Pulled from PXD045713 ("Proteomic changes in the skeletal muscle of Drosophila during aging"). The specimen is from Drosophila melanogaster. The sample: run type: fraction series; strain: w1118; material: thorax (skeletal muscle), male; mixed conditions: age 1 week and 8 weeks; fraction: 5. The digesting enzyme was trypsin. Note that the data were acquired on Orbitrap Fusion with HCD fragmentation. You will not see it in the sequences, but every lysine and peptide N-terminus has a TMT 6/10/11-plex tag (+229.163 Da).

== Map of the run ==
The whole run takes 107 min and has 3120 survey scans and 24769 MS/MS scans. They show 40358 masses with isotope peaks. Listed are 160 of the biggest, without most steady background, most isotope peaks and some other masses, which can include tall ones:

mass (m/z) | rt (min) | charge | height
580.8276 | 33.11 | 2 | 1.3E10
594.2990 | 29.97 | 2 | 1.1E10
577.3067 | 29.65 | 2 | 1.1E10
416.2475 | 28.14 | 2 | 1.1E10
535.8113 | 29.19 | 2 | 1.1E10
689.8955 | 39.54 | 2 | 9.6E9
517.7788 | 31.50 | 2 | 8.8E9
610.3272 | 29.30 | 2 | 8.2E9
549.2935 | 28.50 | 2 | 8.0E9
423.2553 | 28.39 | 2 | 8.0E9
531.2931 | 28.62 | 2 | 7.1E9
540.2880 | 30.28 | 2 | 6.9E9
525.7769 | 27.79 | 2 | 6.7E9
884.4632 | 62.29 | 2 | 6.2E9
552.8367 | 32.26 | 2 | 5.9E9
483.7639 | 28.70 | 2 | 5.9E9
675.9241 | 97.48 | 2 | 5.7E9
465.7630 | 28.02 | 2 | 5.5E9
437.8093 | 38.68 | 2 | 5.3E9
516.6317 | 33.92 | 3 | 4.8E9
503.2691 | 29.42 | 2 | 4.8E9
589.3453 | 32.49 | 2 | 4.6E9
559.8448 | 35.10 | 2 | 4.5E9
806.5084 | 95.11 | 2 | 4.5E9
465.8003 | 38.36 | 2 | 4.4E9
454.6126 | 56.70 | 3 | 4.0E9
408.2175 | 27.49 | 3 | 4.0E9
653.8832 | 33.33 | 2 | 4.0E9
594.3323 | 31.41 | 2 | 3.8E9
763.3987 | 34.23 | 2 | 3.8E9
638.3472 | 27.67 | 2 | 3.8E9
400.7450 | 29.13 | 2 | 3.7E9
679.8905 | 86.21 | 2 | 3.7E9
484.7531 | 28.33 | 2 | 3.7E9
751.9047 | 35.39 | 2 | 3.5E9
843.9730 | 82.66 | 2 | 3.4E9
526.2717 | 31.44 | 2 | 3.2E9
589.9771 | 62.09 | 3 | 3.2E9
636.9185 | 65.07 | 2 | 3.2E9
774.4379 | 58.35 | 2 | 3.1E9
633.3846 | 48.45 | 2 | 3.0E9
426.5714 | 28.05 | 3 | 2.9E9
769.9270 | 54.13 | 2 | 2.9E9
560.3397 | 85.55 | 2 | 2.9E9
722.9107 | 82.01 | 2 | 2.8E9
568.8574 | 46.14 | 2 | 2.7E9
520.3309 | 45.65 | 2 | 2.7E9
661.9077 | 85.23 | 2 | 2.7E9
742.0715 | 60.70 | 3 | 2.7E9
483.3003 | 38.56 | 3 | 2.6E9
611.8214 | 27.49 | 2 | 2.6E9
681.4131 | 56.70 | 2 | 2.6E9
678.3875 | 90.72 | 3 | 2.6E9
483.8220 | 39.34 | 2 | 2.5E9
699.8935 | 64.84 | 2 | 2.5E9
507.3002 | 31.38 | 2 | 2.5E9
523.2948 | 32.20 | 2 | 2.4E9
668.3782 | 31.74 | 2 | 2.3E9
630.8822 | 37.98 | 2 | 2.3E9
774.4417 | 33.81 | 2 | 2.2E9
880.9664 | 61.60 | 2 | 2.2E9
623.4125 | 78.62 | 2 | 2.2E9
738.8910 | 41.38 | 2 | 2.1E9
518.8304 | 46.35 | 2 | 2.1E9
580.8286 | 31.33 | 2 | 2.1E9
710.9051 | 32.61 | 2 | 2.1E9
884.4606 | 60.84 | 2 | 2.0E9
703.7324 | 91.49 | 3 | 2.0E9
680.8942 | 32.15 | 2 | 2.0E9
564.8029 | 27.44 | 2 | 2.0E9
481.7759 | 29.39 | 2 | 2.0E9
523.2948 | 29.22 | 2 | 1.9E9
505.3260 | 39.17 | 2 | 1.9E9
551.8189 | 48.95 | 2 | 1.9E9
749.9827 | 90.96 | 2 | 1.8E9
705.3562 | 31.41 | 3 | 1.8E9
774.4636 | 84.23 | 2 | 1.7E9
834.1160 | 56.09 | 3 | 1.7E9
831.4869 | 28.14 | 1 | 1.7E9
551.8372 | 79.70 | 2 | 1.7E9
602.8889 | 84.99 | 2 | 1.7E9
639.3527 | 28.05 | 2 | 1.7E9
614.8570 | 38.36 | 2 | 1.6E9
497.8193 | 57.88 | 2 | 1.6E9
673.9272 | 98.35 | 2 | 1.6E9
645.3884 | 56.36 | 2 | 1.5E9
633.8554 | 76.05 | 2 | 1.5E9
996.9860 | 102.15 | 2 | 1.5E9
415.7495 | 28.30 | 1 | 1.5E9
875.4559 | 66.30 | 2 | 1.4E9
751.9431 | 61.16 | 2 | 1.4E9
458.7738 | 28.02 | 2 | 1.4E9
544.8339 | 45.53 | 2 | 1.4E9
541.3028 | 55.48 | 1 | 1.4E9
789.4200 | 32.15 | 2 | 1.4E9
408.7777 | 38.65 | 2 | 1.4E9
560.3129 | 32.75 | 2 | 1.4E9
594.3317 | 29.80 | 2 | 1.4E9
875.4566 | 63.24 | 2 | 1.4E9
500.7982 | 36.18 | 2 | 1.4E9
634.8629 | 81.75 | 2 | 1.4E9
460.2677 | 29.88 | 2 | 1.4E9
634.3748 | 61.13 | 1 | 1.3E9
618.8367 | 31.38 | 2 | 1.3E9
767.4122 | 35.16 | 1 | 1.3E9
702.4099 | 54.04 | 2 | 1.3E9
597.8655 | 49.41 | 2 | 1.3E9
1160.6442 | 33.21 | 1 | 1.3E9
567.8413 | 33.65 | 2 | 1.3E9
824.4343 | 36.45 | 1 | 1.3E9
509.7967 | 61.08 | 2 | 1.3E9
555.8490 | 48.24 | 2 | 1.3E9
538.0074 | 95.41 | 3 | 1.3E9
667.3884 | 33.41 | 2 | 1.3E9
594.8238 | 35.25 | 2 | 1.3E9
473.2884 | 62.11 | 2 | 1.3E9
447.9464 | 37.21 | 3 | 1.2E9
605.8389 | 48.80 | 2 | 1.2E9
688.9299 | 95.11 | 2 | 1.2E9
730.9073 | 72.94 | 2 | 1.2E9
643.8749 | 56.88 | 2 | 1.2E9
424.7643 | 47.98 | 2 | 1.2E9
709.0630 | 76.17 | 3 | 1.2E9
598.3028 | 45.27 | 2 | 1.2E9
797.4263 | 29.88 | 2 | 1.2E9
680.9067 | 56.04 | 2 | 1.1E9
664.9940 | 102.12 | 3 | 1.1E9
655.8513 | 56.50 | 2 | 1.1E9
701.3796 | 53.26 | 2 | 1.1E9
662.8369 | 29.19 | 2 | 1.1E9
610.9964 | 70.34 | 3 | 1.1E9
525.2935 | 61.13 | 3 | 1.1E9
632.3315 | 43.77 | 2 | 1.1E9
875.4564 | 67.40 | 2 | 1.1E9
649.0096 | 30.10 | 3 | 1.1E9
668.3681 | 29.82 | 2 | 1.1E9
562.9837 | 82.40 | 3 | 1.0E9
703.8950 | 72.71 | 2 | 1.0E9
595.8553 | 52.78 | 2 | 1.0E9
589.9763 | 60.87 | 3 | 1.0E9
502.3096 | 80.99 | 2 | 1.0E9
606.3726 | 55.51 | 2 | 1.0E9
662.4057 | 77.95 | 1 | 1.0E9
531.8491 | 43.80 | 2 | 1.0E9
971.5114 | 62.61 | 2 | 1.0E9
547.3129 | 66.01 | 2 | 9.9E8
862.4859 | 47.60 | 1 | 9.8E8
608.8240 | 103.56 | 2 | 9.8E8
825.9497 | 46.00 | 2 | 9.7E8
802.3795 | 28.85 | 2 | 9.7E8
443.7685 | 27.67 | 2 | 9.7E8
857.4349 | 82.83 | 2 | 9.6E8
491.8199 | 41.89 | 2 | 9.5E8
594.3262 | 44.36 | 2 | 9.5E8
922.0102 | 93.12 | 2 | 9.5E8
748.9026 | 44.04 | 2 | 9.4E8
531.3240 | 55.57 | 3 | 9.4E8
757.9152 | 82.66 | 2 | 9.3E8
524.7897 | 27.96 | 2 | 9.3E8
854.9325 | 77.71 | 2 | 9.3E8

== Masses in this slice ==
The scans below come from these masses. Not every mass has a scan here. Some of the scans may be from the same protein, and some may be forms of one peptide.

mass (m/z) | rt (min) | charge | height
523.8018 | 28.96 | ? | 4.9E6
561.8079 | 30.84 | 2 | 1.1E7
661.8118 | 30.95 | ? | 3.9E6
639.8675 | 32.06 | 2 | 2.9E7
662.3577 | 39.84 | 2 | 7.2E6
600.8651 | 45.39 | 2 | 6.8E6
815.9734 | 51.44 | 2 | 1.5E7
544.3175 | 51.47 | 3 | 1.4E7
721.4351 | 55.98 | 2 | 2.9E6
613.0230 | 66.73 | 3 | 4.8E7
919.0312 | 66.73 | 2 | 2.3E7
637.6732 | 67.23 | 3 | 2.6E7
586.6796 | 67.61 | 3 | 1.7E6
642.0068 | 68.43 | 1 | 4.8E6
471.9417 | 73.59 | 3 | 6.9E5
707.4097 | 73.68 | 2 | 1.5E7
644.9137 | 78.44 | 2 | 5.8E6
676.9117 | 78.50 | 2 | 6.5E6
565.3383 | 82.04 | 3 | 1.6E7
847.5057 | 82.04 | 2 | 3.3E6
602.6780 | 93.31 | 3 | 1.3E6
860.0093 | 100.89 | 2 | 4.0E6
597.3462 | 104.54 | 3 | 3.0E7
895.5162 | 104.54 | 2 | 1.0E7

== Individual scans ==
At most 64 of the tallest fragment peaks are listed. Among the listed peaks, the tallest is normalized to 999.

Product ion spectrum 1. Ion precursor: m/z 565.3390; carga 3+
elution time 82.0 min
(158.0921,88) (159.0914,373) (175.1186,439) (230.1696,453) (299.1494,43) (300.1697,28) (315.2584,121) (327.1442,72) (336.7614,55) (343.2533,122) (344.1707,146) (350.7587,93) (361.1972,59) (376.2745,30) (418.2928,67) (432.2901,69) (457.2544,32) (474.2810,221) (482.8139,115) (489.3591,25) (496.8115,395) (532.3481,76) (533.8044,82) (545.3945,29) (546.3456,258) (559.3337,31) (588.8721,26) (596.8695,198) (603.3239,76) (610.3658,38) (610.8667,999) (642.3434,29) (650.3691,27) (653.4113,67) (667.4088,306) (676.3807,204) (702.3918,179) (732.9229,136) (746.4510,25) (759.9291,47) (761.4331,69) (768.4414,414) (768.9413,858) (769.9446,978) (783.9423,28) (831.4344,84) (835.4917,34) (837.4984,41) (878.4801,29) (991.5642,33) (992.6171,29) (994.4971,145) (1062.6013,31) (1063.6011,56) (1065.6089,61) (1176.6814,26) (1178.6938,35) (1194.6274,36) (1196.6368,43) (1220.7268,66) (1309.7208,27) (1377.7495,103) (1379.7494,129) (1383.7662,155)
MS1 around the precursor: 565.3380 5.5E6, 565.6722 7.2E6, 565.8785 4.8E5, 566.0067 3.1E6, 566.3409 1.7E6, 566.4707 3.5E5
Top hit: IKYEVELWR
Confidence: secure
Protein: RE14195p (Dmel\CG6225, Q9VG44)
Annotation: 158.09 (y1-17) | 159.09 (immonium W) | 175.12 (y1) | 230.17 (tag ion) | 300.17 (LW internal) | 315.26 (a1) | 343.25 (b1) | 344.17 (y2-17) | 350.76 (b2(2+)) | 361.20 (y2) | 432.29 (b3(2+)) | 457.25 (y3-17) | 474.28 (y3) | 496.81 (b4(2+)) | 546.35 (b5(2+)) | 559.33 (prec-18(3+)) | 603.32 (y4) | 610.87 (b6(2+)) | 650.37 (KYE internal) | 667.41 (b7(2+)) | 676.38 (y8(2+)) | 702.39 (y5) | 831.43 (y6) | 992.62 (b4) | 994.50 (y7) | 1220.73 (b6)

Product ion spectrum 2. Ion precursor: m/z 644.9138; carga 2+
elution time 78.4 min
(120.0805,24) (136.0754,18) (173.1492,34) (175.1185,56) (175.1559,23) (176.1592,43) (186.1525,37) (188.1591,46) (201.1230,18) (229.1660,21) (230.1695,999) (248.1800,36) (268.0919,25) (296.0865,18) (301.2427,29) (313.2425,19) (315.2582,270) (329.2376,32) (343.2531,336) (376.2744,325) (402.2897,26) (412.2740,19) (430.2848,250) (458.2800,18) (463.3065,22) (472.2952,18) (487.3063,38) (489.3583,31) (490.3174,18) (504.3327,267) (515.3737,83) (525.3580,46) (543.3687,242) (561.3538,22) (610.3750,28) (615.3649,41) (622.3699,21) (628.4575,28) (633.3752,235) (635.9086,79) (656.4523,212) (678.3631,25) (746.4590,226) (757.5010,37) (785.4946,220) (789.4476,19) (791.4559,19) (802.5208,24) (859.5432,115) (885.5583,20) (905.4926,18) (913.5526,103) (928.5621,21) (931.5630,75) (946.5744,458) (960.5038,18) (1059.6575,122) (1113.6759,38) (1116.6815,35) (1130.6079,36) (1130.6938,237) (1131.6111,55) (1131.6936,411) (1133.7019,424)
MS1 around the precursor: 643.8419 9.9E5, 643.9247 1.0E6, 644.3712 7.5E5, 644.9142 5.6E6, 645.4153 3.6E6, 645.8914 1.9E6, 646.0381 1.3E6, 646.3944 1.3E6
Top hit: ISLLEQK
Confidence: secure
Protein: RH02160p (Tsp42En, Q7JYY8)
Annotation: 201.12 (SL internal) | 230.17 (tag ion) | 315.26 (a1) | 343.25 (b1) | 376.27 (y1) | 402.29 (a2) | 412.27 (b2-18) | 430.28 (b2) | 487.31 (y2-17) | 504.33 (y2) | 515.37 (a3) | 525.36 (b3-18) | 543.37 (b3) | 615.36 (y3-18) | 628.46 (a4) | 633.38 (y3) | 635.91 (prec-18(2+)) | 656.45 (b4) | 746.46 (y4) | 757.50 (a5) | 785.49 (b5) | 859.54 (y5) | 885.56 (a6) | 913.55 (b6) | 928.56 (y6-18) | 946.57 (y6)

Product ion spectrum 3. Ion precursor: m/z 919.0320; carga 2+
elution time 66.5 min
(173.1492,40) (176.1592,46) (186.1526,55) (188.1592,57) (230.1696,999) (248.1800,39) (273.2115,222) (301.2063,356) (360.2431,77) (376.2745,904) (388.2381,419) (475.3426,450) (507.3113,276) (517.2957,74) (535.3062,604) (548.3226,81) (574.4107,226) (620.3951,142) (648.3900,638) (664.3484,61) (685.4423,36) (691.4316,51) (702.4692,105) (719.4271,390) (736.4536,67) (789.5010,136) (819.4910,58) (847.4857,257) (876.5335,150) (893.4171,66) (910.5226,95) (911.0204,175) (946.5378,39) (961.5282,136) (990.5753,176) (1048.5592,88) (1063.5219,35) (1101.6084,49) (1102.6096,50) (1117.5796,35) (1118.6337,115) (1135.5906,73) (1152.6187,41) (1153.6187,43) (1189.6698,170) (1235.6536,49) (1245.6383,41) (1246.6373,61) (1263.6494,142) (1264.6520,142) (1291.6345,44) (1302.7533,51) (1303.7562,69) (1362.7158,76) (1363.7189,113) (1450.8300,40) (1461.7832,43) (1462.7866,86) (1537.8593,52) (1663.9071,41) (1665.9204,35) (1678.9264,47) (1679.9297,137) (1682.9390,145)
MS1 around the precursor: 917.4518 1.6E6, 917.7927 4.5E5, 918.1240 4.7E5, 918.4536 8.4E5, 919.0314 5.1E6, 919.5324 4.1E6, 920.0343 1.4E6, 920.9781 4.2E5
Top hit: ASFLAQNSSQVVK
Confidence: secure
Protein: V-type proton ATPase subunit H (VhaSFD, Q9V3J1)
Annotation: 230.17 (tag ion) | 273.21 (a1) | 301.21 (b1) | 360.24 (a2) | 376.27 (y1) | 388.24 (b2) | 475.34 (y2) | 507.31 (a3) | 517.30 (b3-18) | 535.31 (b3) | 574.41 (y3) | 620.40 (a4) | 648.39 (b4) | 685.44 (y4-17) | 691.43 (a5) | 702.47 (y4) | 719.43 (b5) | 789.50 (y5) | 819.49 (a6) | 847.49 (b6) | 876.53 (y6) | 910.52 (prec-17(2+)) | 911.02 (prec-17(2+)+i) | 961.53 (b7) | 990.58 (y7) | 1048.56 (b8) | 1101.61 (y8-17) | 1102.61 (y8-17+i) | 1117.58 (b9-18) | 1118.63 (y8) | 1135.59 (b9) | 1189.67 (y9) | 1235.65 (a10) | 1245.64 (b10-18) | 1246.64 (b10-18+i) | 1263.65 (b10) | 1264.65 (b10+i) | 1302.75 (y10) | 1303.76 (y10+i) | 1362.72 (b11) | 1363.72 (b11+i) | 1461.78 (b12)

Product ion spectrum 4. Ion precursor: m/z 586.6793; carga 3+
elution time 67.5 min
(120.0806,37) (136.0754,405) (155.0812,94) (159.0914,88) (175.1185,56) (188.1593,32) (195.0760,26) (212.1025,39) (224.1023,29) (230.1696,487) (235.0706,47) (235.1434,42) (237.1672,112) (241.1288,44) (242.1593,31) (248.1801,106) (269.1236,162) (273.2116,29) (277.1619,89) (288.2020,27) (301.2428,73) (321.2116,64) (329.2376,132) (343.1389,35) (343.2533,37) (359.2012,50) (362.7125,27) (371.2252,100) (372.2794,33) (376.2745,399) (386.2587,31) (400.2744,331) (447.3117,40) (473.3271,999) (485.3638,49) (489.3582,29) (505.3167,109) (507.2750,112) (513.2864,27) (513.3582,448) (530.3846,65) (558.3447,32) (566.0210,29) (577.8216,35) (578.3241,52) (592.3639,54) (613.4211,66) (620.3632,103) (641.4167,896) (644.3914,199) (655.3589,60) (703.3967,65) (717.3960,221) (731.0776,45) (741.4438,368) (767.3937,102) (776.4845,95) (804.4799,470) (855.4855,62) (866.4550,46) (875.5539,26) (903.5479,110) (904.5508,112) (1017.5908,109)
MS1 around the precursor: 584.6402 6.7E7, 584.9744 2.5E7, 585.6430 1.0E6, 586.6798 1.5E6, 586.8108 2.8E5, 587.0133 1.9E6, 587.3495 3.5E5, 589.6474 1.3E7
Top hit: VAIQYVNPGNPK
Confidence: secure
Protein: Protein Rae1 (Rae1, Q9W2E7)
Annotation: 136.08 (immonium Y) | 155.08 (PG internal) | 212.10 (NP internal) | 230.17 (tag ion) | 237.17 (y2(2+)) | 269.12 (NPG internal) | 301.24 (a1) | 329.24 (b1) | 362.71 (y5-17(2+)) | 371.23 (y5(2+)) | 372.28 (a2) | 376.27 (y1) | 400.27 (b2) | 473.33 (y2) | 485.36 (a3) | 513.36 (b3) | 613.42 (a4) | 641.42 (b4) | 644.39 (y4) | 741.44 (y5) | 776.48 (a5) | 804.48 (b5) | 855.49 (y6) | 875.55 (a6) | 903.55 (b6) | 904.55 (b6+i) | 1017.59 (b7)

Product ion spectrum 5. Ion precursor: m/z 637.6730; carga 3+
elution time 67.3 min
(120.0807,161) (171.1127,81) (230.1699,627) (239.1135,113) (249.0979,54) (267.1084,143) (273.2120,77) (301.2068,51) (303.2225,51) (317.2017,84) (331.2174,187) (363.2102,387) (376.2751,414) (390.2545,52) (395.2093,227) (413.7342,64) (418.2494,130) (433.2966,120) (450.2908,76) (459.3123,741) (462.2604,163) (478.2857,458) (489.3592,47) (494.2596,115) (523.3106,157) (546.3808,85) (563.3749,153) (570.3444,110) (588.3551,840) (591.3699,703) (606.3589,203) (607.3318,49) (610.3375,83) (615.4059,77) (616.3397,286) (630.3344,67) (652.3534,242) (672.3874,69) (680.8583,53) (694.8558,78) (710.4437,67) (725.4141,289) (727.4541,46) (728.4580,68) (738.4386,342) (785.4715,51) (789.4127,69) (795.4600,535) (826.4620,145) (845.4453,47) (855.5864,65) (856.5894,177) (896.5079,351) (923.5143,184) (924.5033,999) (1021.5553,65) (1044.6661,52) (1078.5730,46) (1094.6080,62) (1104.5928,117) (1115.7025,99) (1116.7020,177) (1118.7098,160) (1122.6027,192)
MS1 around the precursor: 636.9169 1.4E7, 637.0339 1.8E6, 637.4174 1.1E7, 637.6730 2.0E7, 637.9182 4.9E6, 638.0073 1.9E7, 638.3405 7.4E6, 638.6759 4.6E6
Top hit: TFIFGEPTHEM(+15.99)K
Confidence: secure
Protein: RE14195p (Dmel\CG6225, Q9VG44)
Annotation: 120.08 (immonium F) | 230.17 (tag ion) | 239.11 (TH internal) | 249.10 (HE-18 internal) | 267.11 (HE internal) | 303.22 (a1) | 331.22 (b1) | 363.21 (y4-64(2+)) | 376.28 (y1) | 395.21 (y4(2+)) | 450.29 (a2) | 459.31 (y2-64) | 462.26 (y6-64(2+)) | 478.29 (b2) | 494.26 (y6(2+)) | 523.31 (y2) | 563.37 (a3) | 588.36 (y3-64) | 591.37 (b3) | 616.34 (prec-64(3+)) | 630.33 (b9(2+)) | 652.35 (y3) | 694.86 (b10(2+)) | 710.44 (a4) | 725.41 (y4-64) | 738.44 (b4) | 789.41 (y4) | 795.46 (b5) | 826.46 (y5-64) | 896.51 (a6) | 923.51 (y6-64) | 924.50 (b6) | 1021.56 (b7) | 1094.61 (a8) | 1104.59 (b8-18) | 1122.60 (b8)

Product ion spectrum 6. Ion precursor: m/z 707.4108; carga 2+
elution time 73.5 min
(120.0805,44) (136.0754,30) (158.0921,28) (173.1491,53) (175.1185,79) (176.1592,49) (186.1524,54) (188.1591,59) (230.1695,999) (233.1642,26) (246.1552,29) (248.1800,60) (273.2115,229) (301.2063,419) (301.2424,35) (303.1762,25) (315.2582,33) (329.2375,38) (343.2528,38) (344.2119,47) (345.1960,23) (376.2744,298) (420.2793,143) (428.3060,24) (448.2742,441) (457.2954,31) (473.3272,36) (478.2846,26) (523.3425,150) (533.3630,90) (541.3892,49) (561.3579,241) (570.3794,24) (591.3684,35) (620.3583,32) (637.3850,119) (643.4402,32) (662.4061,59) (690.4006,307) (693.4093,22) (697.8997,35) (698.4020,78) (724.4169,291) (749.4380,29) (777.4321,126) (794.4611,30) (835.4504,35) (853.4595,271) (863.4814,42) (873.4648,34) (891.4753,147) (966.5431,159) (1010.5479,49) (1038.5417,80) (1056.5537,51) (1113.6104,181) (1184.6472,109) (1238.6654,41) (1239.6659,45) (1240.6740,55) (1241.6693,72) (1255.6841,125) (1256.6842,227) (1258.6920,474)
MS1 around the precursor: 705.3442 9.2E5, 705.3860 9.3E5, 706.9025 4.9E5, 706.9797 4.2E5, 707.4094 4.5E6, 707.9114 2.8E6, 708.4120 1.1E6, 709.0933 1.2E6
Top hit: AFIESNFK
Confidence: secure
Protein: GH15296p (Scp1, Q8MSI2)
Annotation: 120.08 (immonium F) | 230.17 (tag ion) | 273.21 (a1) | 301.21 (b1) | 376.27 (y1) | 420.28 (a2) | 448.27 (b2) | 523.34 (y2) | 533.36 (a3) | 561.36 (b3) | 620.36 (y3-17) | 637.39 (y3) | 662.41 (a4) | 690.40 (b4) | 698.40 (prec-18(2+)) | 724.42 (y4) | 749.44 (a5) | 777.43 (b5) | 835.45 (y5-18) | 853.46 (y5) | 863.48 (a6) | 873.46 (b6-18) | 891.48 (b6) | 966.54 (y6) | 1010.55 (a7) | 1038.54 (b7) | 1113.61 (y7)

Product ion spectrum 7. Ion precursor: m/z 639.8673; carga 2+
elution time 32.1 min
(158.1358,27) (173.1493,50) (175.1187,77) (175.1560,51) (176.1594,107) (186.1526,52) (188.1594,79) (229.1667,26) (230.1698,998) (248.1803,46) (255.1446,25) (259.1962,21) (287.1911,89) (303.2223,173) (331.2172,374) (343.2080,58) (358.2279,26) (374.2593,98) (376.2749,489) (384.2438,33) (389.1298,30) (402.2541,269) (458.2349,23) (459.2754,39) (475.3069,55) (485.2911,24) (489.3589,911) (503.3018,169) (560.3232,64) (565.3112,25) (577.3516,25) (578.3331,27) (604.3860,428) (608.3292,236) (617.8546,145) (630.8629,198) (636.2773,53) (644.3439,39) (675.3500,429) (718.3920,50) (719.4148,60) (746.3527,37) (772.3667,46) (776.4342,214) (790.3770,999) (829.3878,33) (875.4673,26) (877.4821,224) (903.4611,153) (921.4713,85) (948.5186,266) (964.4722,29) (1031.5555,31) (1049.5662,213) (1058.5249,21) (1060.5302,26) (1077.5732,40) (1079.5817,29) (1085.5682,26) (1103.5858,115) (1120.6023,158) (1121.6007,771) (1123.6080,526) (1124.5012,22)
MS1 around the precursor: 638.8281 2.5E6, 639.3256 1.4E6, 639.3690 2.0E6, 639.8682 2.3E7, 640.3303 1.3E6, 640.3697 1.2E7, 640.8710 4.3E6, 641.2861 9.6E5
Top hit: TATGDDIK
Confidence: secure
Protein: DnaJ homolog subfamily C member 5 homolog (Csp, Q03751)
Annotation: 230.17 (tag ion) | 303.22 (a1) | 331.22 (b1) | 374.26 (a2) | 376.27 (y1) | 384.24 (b2-18) | 389.13 (TGDD internal) | 402.25 (b2) | 475.31 (a3) | 485.29 (b3-18) | 489.36 (y2) | 503.30 (b3) | 560.32 (b4) | 604.39 (y3) | 630.86 (prec-18(2+)) | 675.35 (b5) | 719.41 (y4) | 772.37 (b6-18) | 776.43 (y5) | 790.38 (b6) | 875.47 (a7) | 877.48 (y6) | 903.46 (b7) | 948.52 (y7)

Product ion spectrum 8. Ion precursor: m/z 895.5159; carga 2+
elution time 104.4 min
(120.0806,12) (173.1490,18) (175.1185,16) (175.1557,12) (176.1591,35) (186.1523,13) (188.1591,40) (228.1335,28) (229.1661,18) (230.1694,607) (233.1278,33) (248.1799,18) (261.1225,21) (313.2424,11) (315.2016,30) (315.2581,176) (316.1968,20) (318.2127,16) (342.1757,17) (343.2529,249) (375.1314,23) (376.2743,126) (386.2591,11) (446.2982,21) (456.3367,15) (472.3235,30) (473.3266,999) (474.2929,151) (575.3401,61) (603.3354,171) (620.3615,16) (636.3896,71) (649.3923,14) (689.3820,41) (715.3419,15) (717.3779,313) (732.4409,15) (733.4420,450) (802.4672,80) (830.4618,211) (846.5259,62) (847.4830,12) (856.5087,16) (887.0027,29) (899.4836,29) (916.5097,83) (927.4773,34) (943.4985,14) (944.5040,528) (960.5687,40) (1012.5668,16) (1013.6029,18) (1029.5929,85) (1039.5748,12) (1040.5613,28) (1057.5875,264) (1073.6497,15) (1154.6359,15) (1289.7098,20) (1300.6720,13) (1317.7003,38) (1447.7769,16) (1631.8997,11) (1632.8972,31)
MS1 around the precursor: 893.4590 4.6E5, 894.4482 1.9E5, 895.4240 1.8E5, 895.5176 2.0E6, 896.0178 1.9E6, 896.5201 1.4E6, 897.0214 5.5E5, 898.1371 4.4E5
Top hit: IMENLNLPYPK
Confidence: secure
Protein: Persulfide dioxygenase ETHE1, mitochondrial (CG30022;CG30023, Q86PD3)
Annotation: 228.13 (NL internal) | 230.17 (tag ion) | 233.13 (PY-28 internal) | 261.12 (PY internal) | 315.26 (a1) | 342.18 (NLN internal) | 343.25 (b1) | 375.13 (MEN internal) | 376.27 (y1) | 446.30 (a2) | 473.33 (y2) | 474.29 (b2) | 575.34 (a3) | 603.34 (b3) | 636.39 (y3) | 689.38 (a4) | 717.38 (b4) | 733.44 (y4) | 802.47 (a5) | 830.46 (b5) | 846.53 (y5) | 887.00 (prec-17(2+)) | 916.51 (a6) | 927.48 (b6-17) | 944.50 (b6) | 960.57 (y6) | 1029.59 (a7) | 1039.57 (b7-18) | 1040.56 (b7-17) | 1057.59 (b7) | 1073.65 (y7) | 1154.64 (b8) | 1289.71 (a9) | 1300.67 (b9-17) | 1317.70 (b9) | 1447.78 (y10)

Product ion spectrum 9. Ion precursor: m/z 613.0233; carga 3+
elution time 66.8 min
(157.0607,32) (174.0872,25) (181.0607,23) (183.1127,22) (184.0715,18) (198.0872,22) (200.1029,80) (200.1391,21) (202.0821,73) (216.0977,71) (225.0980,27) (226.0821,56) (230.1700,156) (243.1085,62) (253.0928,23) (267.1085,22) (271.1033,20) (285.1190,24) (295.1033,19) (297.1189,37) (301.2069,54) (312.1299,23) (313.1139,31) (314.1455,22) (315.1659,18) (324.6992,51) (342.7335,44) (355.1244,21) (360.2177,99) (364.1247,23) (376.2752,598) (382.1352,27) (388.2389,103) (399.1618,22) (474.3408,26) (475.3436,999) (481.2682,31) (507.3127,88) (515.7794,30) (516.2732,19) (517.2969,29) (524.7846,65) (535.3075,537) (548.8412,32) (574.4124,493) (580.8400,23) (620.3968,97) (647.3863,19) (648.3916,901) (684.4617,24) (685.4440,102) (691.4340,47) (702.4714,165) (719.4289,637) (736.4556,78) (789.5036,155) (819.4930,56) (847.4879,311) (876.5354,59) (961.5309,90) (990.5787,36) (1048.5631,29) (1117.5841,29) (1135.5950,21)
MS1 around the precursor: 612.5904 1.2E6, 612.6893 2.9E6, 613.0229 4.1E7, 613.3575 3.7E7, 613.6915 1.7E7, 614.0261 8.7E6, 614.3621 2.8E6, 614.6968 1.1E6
Same neutral mass as scan 3, at another charge and at about the same time. Shared peaks include that scan's b9, y1, y2, y3, y4, y5, y6 and y7.
Top hit: ASFLAQNSSQVVK
Confidence: secure
Protein: V-type proton ATPase subunit H (VhaSFD, Q9V3J1)
Annotation: 174.09 (NS-28 internal) | 184.07 (NS-18 internal) | 198.09 (SQ-18 internal) | 200.10 (AQ internal) | 202.08 (NS internal) | 216.10 (SQ internal) | 230.17 (tag ion) | 243.11 (QN internal) | 301.21 (b1) | 314.15 (AQN internal) | 315.17 (SQV internal) | 376.28 (y1) | 388.24 (b2) | 475.34 (y2) | 507.31 (a3) | 517.30 (b3-18) | 535.31 (b3) | 574.41 (y3) | 620.40 (a4) | 648.39 (b4) | 684.46 (y4-18) | 685.44 (y4-17) | 691.43 (a5) | 702.47 (y4) | 719.43 (b5) | 789.50 (y5) | 819.49 (a6) | 847.49 (b6) | 876.54 (y6) | 961.53 (b7) | 990.58 (y7) | 1048.56 (b8) | 1117.58 (b9-18) | 1135.60 (b9)

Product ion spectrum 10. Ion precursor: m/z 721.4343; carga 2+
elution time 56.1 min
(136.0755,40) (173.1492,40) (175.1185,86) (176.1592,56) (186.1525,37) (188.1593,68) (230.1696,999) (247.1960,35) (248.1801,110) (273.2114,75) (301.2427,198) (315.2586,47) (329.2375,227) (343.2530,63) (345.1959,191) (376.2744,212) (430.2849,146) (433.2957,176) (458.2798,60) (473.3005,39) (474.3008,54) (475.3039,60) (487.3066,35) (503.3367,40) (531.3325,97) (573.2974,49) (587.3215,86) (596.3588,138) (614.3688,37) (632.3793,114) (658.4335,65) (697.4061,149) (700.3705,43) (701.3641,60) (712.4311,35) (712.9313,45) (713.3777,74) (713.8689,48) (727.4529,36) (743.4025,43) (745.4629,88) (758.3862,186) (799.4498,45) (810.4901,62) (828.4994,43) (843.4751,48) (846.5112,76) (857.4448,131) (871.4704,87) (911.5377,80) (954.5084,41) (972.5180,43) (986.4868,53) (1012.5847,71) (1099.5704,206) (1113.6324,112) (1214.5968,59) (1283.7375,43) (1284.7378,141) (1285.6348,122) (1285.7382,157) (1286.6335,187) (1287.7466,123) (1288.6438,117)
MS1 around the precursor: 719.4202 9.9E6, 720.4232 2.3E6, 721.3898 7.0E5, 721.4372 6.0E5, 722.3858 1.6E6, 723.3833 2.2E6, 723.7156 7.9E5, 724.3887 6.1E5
Top hit: VTTTLTYGK
Confidence: secure
Protein: Disco-interacting protein 2 (DIP2, Q9W0S9)
Annotation: 136.08 (immonium Y) | 230.17 (tag ion) | 301.24 (a1) | 329.24 (b1) | 376.27 (y1) | 430.28 (b2) | 433.30 (y2) | 503.34 (a3) | 531.33 (b3) | 596.36 (y3) | 614.37 (b4-18) | 632.38 (b4) | 697.41 (y4) | 712.43 (prec-18(2+)) | 712.93 (prec-18(2+)+i) | 727.45 (b5-18) | 745.46 (b5) | 810.49 (y5) | 828.50 (b6-18) | 846.51 (b6) | 911.54 (y6) | 1012.58 (y7) | 1113.63 (y8)

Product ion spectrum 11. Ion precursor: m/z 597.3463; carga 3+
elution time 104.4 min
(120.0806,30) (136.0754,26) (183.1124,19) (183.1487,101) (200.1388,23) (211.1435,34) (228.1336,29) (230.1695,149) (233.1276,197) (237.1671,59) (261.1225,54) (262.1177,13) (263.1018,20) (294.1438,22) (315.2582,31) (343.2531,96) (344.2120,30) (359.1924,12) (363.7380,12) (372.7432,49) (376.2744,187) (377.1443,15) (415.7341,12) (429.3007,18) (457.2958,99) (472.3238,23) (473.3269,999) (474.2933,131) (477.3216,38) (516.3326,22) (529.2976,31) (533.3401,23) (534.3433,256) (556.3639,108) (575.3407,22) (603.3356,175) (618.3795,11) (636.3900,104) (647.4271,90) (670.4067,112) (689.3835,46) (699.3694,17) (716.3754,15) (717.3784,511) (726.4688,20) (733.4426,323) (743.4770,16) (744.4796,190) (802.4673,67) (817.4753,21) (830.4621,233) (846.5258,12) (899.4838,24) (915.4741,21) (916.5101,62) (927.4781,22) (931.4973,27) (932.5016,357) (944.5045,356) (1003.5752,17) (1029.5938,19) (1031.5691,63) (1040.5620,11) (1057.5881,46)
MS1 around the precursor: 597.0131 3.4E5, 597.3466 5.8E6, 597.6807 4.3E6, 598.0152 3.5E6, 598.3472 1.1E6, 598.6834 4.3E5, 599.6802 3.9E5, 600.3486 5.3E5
The same neutral mass as scan 8, in a different charge state and at about the same time. The peaks in common include that scan's b5, b6, b7, y1, y2, y3, y4 and y5.
Top hit: IMENLNLPYPK
Confidence: secure
Protein: Persulfide dioxygenase ETHE1, mitochondrial (CG30022;CG30023, Q86PD3)
Annotation: 136.08 (immonium Y) | 183.15 (LP-28 internal) | 200.14 (NL-28 internal) | 211.14 (LP internal) | 228.13 (NL internal) | 230.17 (tag ion) | 233.13 (PY-28 internal) | 237.17 (y2(2+)) | 261.12 (PY internal) | 315.26 (a1) | 343.25 (b1) | 376.27 (y1) | 473.33 (y2) | 474.29 (b2) | 575.34 (a3) | 603.34 (b3) | 618.38 (y3-18) | 636.39 (y3) | 689.38 (a4) | 699.37 (b4-18) | 717.38 (b4) | 733.44 (y4) | 802.47 (a5) | 830.46 (b5) | 846.53 (y5) | 916.51 (a6) | 927.48 (b6-17) | 944.50 (b6) | 1029.59 (a7) | 1040.56 (b7-17) | 1057.59 (b7)

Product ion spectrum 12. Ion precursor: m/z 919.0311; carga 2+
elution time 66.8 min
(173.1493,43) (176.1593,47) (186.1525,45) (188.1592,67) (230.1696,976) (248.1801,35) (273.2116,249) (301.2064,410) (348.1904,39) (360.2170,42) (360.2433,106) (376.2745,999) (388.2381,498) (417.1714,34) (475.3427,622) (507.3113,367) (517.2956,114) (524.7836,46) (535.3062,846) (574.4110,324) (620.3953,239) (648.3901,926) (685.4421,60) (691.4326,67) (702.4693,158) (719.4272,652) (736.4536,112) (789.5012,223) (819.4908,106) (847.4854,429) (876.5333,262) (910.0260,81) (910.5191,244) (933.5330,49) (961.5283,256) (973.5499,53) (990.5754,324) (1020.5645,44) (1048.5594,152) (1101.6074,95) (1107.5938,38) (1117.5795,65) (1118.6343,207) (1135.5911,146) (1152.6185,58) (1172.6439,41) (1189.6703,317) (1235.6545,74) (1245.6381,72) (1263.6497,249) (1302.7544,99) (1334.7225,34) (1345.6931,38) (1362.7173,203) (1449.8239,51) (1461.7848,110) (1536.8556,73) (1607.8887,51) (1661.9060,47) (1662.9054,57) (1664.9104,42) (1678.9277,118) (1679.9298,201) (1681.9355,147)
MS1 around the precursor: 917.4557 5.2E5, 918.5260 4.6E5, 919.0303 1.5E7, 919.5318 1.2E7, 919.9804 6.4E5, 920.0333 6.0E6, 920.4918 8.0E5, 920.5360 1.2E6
Same neutral mass as scan 9, at another charge and at about the same time. Shared peaks include that scan's b9, y1, y2, y3, y4, y5, y6 and y7.
Top hit: ASFLAQNSSQVVK
Confidence: secure
Protein: V-type proton ATPase subunit H (VhaSFD, Q9V3J1)
Annotation: 230.17 (tag ion) | 273.21 (a1) | 301.21 (b1) | 348.19 (SFL internal) | 360.24 (a2) | 376.27 (y1) | 388.24 (b2) | 417.17 (QNSS internal) | 475.34 (y2) | 507.31 (a3) | 517.30 (b3-18) | 535.31 (b3) | 574.41 (y3) | 620.40 (a4) | 648.39 (b4) | 685.44 (y4-17) | 691.43 (a5) | 702.47 (y4) | 719.43 (b5) | 789.50 (y5) | 819.49 (a6) | 847.49 (b6) | 876.53 (y6) | 910.03 (prec-18(2+)) | 910.52 (prec-17(2+)) | 933.53 (a7) | 961.53 (b7) | 973.55 (y7-17) | 990.58 (y7) | 1020.56 (a8) | 1048.56 (b8) | 1101.61 (y8-17) | 1107.59 (a9) | 1117.58 (b9-18) | 1118.63 (y8) | 1135.59 (b9) | 1172.64 (y9-17) | 1189.67 (y9) | 1235.65 (a10) | 1245.64 (b10-18) | 1263.65 (b10) | 1302.75 (y10) | 1334.72 (a11) | 1345.69 (b11-17) | 1362.72 (b11) | 1449.82 (y11) | 1461.78 (b12) | 1536.86 (y12)

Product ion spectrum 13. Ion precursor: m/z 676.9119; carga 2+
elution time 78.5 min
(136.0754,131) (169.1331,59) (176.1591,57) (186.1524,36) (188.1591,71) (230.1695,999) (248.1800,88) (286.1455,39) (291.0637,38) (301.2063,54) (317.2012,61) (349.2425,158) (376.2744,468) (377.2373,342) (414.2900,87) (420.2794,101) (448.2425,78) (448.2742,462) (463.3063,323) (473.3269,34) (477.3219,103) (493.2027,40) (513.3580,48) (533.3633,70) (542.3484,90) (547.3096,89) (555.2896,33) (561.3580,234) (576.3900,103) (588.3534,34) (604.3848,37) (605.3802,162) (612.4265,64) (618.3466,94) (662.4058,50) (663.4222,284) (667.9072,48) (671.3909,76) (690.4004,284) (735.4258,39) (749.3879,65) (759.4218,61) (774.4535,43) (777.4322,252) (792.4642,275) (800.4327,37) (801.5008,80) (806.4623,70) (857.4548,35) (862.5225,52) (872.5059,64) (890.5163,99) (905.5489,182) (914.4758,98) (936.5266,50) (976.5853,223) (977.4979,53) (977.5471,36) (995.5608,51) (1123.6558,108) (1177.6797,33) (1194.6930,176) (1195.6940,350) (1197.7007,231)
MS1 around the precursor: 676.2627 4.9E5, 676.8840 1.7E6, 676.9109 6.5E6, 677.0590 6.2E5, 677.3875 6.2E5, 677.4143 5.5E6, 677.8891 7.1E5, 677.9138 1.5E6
Top hit: FAIESISK
Confidence: secure
Protein: Queuine tRNA-ribosyltransferase accessory subunit 2 (CG3434, Q9VSZ6)
Annotation: 230.17 (tag ion) | 349.24 (a1) | 376.27 (y1) | 377.24 (b1) | 420.28 (a2) | 448.27 (b2) | 463.31 (y2) | 533.36 (a3) | 561.36 (b3) | 576.39 (y3) | 662.41 (a4) | 663.42 (y4) | 667.91 (prec-18(2+)) | 690.40 (b4) | 759.42 (b5-18) | 774.45 (y5-18) | 777.43 (b5) | 792.46 (y5) | 862.52 (a6) | 872.51 (b6-18) | 890.52 (b6) | 905.55 (y6) | 976.59 (y7) | 977.55 (b7)
Further peaks fit a co-eluting peptide: SMVAMLDK/2 at m/z 676.89, with 448.24 (b2) | 547.31 (b3) | 604.38 (y3) | 618.35 (b4) | 735.43 (y4) | 749.39 (b5) | 806.46 (y5) | 977.50 (b7)

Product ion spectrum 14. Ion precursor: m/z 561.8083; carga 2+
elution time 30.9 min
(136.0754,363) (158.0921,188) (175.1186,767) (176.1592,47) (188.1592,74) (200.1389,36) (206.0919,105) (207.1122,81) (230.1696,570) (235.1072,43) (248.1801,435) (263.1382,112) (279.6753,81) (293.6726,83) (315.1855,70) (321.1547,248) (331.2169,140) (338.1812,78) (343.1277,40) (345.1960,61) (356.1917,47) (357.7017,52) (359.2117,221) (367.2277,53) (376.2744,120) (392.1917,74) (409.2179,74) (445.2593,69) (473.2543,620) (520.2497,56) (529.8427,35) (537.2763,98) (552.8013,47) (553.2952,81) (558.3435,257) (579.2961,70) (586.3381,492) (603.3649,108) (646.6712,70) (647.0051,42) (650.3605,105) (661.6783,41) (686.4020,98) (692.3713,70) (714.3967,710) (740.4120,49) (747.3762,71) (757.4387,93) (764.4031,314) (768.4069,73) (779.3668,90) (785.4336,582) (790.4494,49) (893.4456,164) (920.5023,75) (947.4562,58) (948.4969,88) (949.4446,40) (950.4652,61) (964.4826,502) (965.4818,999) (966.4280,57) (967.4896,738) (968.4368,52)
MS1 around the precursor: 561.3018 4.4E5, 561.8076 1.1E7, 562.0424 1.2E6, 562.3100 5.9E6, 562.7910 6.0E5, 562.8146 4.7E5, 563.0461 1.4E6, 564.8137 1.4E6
Top hit: ENIQAYR
Confidence: secure
Protein: Tubulin-specific chaperone D (Tbcd, Q9VQ78)
Annotation: 136.08 (immonium Y) | 158.09 (y1-17) | 175.12 (y1) | 207.11 (AY-28 internal) | 230.17 (tag ion) | 235.11 (AY internal) | 321.15 (y2-17) | 331.22 (a1) | 338.18 (y2) | 356.19 (NIQ internal) | 359.21 (b1) | 392.19 (y3-17) | 409.22 (y3) | 445.26 (a2) | 473.25 (b2) | 520.25 (y4-17) | 537.28 (y4) | 552.80 (prec-18(2+)) | 553.30 (prec-17(2+)) | 558.34 (a3) | 586.34 (b3) | 650.36 (y5) | 686.40 (a4) | 714.40 (b4) | 747.38 (y6-17) | 757.44 (a5) | 764.40 (y6) | 768.41 (b5-17) | 785.43 (b5) | 920.50 (a6) | 948.50 (b6)

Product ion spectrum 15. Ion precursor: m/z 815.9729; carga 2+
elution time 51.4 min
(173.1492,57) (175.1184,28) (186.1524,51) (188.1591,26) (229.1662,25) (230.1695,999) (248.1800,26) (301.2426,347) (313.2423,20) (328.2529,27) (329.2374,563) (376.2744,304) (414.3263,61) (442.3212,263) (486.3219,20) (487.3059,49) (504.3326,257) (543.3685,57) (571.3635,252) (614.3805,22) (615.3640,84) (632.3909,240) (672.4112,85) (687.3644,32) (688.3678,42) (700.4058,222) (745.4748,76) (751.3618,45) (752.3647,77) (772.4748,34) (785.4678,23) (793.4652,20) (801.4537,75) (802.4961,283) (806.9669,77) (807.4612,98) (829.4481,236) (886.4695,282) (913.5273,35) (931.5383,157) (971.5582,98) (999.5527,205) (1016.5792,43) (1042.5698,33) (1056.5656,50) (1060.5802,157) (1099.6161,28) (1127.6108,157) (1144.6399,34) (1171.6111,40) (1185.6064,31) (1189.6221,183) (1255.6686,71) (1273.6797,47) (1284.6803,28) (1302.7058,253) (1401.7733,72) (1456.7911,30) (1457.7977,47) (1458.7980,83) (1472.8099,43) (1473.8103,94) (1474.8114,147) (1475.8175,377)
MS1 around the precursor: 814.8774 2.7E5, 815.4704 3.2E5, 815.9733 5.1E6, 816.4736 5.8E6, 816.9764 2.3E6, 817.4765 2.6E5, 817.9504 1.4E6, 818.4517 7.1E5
Top hit: VIEEEGLQQK
Confidence: secure
Protein: Alanine--glyoxylate aminotransferase 2-like (CG8745, Q9VU95)
Annotation: 230.17 (tag ion) | 301.24 (a1) | 329.24 (b1) | 376.27 (y1) | 414.33 (a2) | 442.32 (b2) | 486.32 (y2-18) | 487.31 (y2-17) | 504.33 (y2) | 543.37 (a3) | 571.36 (b3) | 614.38 (y3-18) | 615.36 (y3-17) | 632.39 (y3) | 672.41 (a4) | 700.41 (b4) | 745.47 (y4) | 785.47 (y5-17) | 801.45 (a5) | 802.50 (y5) | 806.97 (prec-18(2+)) | 807.46 (prec-17(2+)) | 829.45 (b5) | 886.47 (b6) | 913.53 (y6-18) | 931.54 (y6) | 971.56 (a7) | 999.55 (b7) | 1042.57 (y7-18) | 1060.58 (y7) | 1099.62 (a8) | 1127.61 (b8) | 1171.61 (y8-18) | 1189.62 (y8) | 1255.67 (b9) | 1302.71 (y9)

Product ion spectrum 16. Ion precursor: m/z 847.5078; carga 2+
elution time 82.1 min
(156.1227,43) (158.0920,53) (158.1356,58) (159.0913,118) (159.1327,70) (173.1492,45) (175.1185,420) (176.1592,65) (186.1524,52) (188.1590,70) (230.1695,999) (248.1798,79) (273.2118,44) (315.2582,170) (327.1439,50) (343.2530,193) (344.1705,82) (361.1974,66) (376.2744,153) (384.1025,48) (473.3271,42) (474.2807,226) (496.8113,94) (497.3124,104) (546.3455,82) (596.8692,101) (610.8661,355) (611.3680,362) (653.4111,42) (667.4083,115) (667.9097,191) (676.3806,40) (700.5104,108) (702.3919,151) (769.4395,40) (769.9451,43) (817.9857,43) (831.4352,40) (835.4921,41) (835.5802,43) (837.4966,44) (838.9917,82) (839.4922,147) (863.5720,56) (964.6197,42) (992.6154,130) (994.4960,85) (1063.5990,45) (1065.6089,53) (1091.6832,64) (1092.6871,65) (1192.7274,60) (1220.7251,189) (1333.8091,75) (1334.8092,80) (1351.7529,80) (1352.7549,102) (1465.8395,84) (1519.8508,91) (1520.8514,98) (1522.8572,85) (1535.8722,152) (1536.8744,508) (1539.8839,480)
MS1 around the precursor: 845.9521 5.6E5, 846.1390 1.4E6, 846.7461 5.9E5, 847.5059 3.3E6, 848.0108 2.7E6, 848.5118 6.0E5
Same neutral mass as scan 1, at another charge and at about the same time. The peaks in common include that scan's b7(2+), y1, y2, y3, y5, y6, y7 and y8(2+).
Top hit: IKYEVELWR
Confidence: secure
Protein: RE14195p (Dmel\CG6225, Q9VG44)
Annotation: 158.09 (y1-17) | 159.09 (immonium W) | 175.12 (y1) | 230.17 (tag ion) | 315.26 (a1) | 343.25 (b1) | 344.17 (y2-17) | 361.20 (y2) | 474.28 (y3) | 496.81 (b4(2+)) | 497.31 (b4(2+)+i) | 546.35 (b5(2+)) | 610.87 (b6(2+)) | 611.37 (b6(2+)+i) | 667.41 (b7(2+)) | 676.38 (y8(2+)) | 700.51 (b2) | 702.39 (y5) | 831.44 (y6) | 835.58 (a3) | 838.99 (prec-17(2+)) | 839.49 (prec-17(2+)+i) | 863.57 (b3) | 964.62 (a4) | 992.62 (b4) | 994.50 (y7) | 1091.68 (b5) | 1092.69 (b5+i) | 1192.73 (a6) | 1220.73 (b6) | 1333.81 (b7) | 1334.81 (b7+i) | 1351.75 (y8) | 1352.75 (y8+i)

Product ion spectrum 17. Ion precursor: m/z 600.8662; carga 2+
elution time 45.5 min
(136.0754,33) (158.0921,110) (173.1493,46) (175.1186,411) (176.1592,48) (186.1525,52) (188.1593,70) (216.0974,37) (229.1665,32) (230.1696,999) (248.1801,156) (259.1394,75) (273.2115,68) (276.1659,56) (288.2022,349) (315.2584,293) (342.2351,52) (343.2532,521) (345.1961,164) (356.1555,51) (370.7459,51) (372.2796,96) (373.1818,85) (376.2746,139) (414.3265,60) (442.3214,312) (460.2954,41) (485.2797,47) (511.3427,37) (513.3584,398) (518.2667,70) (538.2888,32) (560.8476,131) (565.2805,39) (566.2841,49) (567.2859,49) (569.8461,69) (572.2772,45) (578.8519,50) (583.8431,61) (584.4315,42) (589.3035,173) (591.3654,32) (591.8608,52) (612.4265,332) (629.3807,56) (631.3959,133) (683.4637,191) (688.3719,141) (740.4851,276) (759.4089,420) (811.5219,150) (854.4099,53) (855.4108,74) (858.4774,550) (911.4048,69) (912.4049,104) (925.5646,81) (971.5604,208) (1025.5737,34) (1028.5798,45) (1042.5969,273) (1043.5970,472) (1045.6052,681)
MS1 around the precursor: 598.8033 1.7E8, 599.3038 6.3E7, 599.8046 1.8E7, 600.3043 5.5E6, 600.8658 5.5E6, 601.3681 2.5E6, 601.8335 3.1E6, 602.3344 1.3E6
Top hit: LVAVAGANTR
Confidence: secure
Protein: trypsin (Q29QE7)
Annotation: 158.09 (y1-17) | 175.12 (y1) | 216.10 (NT internal) | 230.17 (tag ion) | 259.14 (y2-17) | 276.17 (y2) | 315.26 (a1) | 343.25 (b1) | 373.18 (y3-17) | 414.33 (a2) | 442.32 (b2) | 513.36 (b3) | 518.27 (y5) | 572.28 (y6-17) | 584.43 (a4) | 589.30 (y6) | 591.86 (prec-18(2+)) | 612.43 (b4) | 683.46 (b5) | 688.37 (y7) | 740.49 (b6) | 759.41 (y8) | 811.52 (b7) | 858.48 (y9) | 925.56 (b8)

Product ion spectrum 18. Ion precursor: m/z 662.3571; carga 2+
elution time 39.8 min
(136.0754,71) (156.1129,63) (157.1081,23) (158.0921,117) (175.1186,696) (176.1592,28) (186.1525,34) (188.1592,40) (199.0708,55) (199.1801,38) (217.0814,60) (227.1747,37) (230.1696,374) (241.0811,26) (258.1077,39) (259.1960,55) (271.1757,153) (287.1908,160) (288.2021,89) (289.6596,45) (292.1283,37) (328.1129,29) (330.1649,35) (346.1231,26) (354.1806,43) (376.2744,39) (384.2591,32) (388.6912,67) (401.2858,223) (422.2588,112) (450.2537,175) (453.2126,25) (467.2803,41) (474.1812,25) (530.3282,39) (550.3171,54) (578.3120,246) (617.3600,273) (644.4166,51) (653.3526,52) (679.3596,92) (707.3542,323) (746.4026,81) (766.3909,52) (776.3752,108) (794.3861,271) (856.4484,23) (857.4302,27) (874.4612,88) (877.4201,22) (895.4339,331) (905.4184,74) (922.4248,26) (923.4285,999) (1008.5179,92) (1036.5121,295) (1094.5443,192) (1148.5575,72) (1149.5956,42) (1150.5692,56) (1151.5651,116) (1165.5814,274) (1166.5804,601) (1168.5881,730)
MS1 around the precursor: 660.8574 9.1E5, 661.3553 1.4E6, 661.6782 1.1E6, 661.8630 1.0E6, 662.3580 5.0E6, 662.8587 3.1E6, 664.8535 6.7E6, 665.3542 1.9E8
Top hit: GYQESEILR
Confidence: secure
Protein: Galactosylgalactosylxylosylprotein 3-beta-glucuronosyltransferase I (GlcAT-I, O97422)
Annotation: 136.08 (immonium Y) | 157.11 (y1-18) | 158.09 (y1-17) | 175.12 (y1) | 199.07 (ES-18 internal) | 199.18 (IL-28 internal) | 217.08 (ES internal) | 227.17 (IL internal) | 230.17 (tag ion) | 258.11 (QE internal) | 259.20 (a1) | 271.18 (y2-17) | 287.19 (b1) | 288.20 (y2) | 292.13 (YQ internal) | 328.11 (ESE-18 internal) | 330.16 (SEI internal) | 346.12 (ESE internal) | 384.26 (y3-17) | 401.29 (y3) | 422.26 (a2) | 450.25 (b2) | 474.18 (QESE internal) | 530.33 (y4) | 550.32 (a3) | 578.31 (b3) | 617.36 (y5) | 653.35 (prec-18(2+)) | 679.36 (a4) | 707.35 (b4) | 746.40 (y6) | 766.39 (a5) | 776.38 (b5-18) | 794.39 (b5) | 856.45 (y7-18) | 857.43 (y7-17) | 874.46 (y7) | 895.43 (a6) | 905.42 (b6-18) | 923.43 (b6) | 1008.52 (a7) | 1036.51 (b7) | 1149.60 (b8)

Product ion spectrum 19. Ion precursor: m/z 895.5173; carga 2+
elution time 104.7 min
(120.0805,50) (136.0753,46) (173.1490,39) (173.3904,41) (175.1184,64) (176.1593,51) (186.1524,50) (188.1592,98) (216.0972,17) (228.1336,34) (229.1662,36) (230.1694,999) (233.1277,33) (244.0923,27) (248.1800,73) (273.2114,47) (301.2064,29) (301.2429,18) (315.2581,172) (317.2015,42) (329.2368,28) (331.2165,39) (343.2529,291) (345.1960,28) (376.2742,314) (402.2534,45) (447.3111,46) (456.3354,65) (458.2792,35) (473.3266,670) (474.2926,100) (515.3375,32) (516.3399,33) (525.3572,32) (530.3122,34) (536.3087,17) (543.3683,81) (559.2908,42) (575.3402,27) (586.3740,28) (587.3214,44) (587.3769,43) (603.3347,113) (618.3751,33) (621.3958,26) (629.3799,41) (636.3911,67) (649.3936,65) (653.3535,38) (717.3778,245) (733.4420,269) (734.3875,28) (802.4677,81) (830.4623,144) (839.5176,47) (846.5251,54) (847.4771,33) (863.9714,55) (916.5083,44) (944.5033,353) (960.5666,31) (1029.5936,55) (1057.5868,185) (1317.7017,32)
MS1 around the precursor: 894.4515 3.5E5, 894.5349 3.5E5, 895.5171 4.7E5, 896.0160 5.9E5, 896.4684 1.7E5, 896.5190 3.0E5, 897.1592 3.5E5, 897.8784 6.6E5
The same precursor as scan 8 and at about the same time. Shared peaks include scan 8's b7, b9, y1, y2, y3, y4, y5 and y6.
Top hit: IMENLNLPYPK
Confidence: secure
Protein: Persulfide dioxygenase ETHE1, mitochondrial (CG30022;CG30023, Q86PD3)
Annotation: 136.08 (immonium Y) | 216.10 (EN-28 internal) | 228.13 (NL internal) | 230.17 (tag ion) | 244.09 (EN internal) | 315.26 (a1) | 343.25 (b1) | 376.27 (y1) | 473.33 (y2) | 474.29 (b2) | 575.34 (a3) | 603.33 (b3) | 618.38 (y3-18) | 636.39 (y3) | 717.38 (b4) | 733.44 (y4) | 802.47 (a5) | 830.46 (b5) | 846.53 (y5) | 916.51 (a6) | 944.50 (b6) | 960.57 (y6) | 1029.59 (a7) | 1057.59 (b7) | 1317.70 (b9)

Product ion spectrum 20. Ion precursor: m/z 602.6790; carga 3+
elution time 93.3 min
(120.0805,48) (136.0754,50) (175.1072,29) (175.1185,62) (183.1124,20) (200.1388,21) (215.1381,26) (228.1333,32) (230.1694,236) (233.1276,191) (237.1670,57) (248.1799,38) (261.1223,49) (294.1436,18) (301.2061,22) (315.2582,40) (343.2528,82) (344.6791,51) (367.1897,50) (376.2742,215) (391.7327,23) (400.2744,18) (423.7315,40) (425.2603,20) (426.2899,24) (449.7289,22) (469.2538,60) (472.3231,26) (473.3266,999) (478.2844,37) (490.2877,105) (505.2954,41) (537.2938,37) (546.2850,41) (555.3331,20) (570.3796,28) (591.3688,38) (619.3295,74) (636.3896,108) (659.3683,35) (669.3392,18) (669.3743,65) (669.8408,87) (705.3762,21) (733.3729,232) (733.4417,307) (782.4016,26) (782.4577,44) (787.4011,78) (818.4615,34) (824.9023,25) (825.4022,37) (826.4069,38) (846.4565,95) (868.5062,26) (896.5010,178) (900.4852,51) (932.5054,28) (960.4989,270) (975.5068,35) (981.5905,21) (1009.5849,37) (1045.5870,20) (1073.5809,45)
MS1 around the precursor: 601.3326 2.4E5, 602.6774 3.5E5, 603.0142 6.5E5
Compared with scan 19, the neutral mass is about 16.00 Da heavier. Shared peaks include scan 19's b1, y1, y2, y3 and y4. Shifted by that mass: that scan's b2 to 490.29, b3 to 619.33, b4 to 733.37, b5 to 846.46, b6 to 960.50.
Top hit: IM(+15.99)ENLNLPYPK
Confidence: secure
Protein: Persulfide dioxygenase ETHE1, mitochondrial (CG30022;CG30023, Q86PD3)
Annotation: 136.08 (immonium Y) | 200.14 (NL-28 internal) | 228.13 (NL internal) | 230.17 (tag ion) | 233.13 (PY-28 internal) | 237.17 (y2(2+)) | 261.12 (PY internal) | 315.26 (a1) | 343.25 (b1) | 376.27 (y1) | 426.29 (b2-64) | 473.33 (y2) | 490.29 (b2) | 555.33 (b3-64) | 619.33 (b3) | 636.39 (y3) | 669.37 (b4-64) | 705.38 (a4) | 733.37 (b4) | 733.44 (y4) | 782.46 (b5-64) | 818.46 (a5) | 846.46 (b5) | 896.50 (b6-64) | 932.51 (a6) | 960.50 (b6) | 1009.58 (b7-64) | 1045.59 (a7) | 1073.58 (b7)

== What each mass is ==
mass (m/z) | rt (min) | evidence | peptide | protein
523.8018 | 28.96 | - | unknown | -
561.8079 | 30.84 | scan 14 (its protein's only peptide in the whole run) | ENIQAYR | Tbcd (rests on one peptide)
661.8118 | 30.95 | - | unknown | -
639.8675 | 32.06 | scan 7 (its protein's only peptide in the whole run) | TATGDDIK | Csp (rests on one peptide)
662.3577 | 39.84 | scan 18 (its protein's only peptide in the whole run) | GYQESEILR | GlcAT-I (rests on one peptide)
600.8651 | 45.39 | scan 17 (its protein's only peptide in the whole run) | LVAVAGANTR | trypsin (Q29QE7) (rests on one peptide)
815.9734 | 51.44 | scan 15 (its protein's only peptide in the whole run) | VIEEEGLQQK | CG8745 (rests on one peptide)
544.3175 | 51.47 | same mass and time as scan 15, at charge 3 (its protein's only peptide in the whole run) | VIEEEGLQQK | CG8745 (rests on one peptide)
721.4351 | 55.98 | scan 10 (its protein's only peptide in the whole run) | VTTTLTYGK | DIP2 (rests on one peptide)
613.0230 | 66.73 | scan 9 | ASFLAQNSSQVVK | VhaSFD
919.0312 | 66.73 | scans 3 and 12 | ASFLAQNSSQVVK | VhaSFD
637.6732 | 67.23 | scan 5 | TFIFGEPTHEM(+15.99)K | RE14195p (Q9VG44)
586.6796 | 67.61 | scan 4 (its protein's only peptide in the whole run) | VAIQYVNPGNPK | Rae1 (rests on one peptide)
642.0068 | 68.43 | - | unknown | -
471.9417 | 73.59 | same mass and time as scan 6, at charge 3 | AFIESNFK | Scp1
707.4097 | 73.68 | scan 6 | AFIESNFK | Scp1
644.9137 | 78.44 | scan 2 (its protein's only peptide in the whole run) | ISLLEQK | Tsp42En (rests on one peptide)
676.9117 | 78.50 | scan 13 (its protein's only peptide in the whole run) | FAIESISK | CG3434 (rests on one peptide)
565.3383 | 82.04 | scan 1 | IKYEVELWR | RE14195p (Q9VG44)
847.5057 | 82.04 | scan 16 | IKYEVELWR | RE14195p (Q9VG44)
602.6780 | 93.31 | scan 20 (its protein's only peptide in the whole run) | IM(+15.99)ENLNLPYPK | Persulfide dioxygenase ETHE1, mitochondrial (Q86PD3) (rests on one peptide)
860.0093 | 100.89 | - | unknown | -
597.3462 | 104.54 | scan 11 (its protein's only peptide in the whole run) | IMENLNLPYPK | Persulfide dioxygenase ETHE1, mitochondrial (Q86PD3) (rests on one peptide)
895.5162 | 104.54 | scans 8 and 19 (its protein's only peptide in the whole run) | IMENLNLPYPK | Persulfide dioxygenase ETHE1, mitochondrial (Q86PD3) (rests on one peptide)

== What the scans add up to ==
- Scans 1, 5 and 16: 2 peptides of RE14195p (Dmel\CG6225, Q9VG44). These scans cover residues 404-412 and 472-483 of its 704 residues.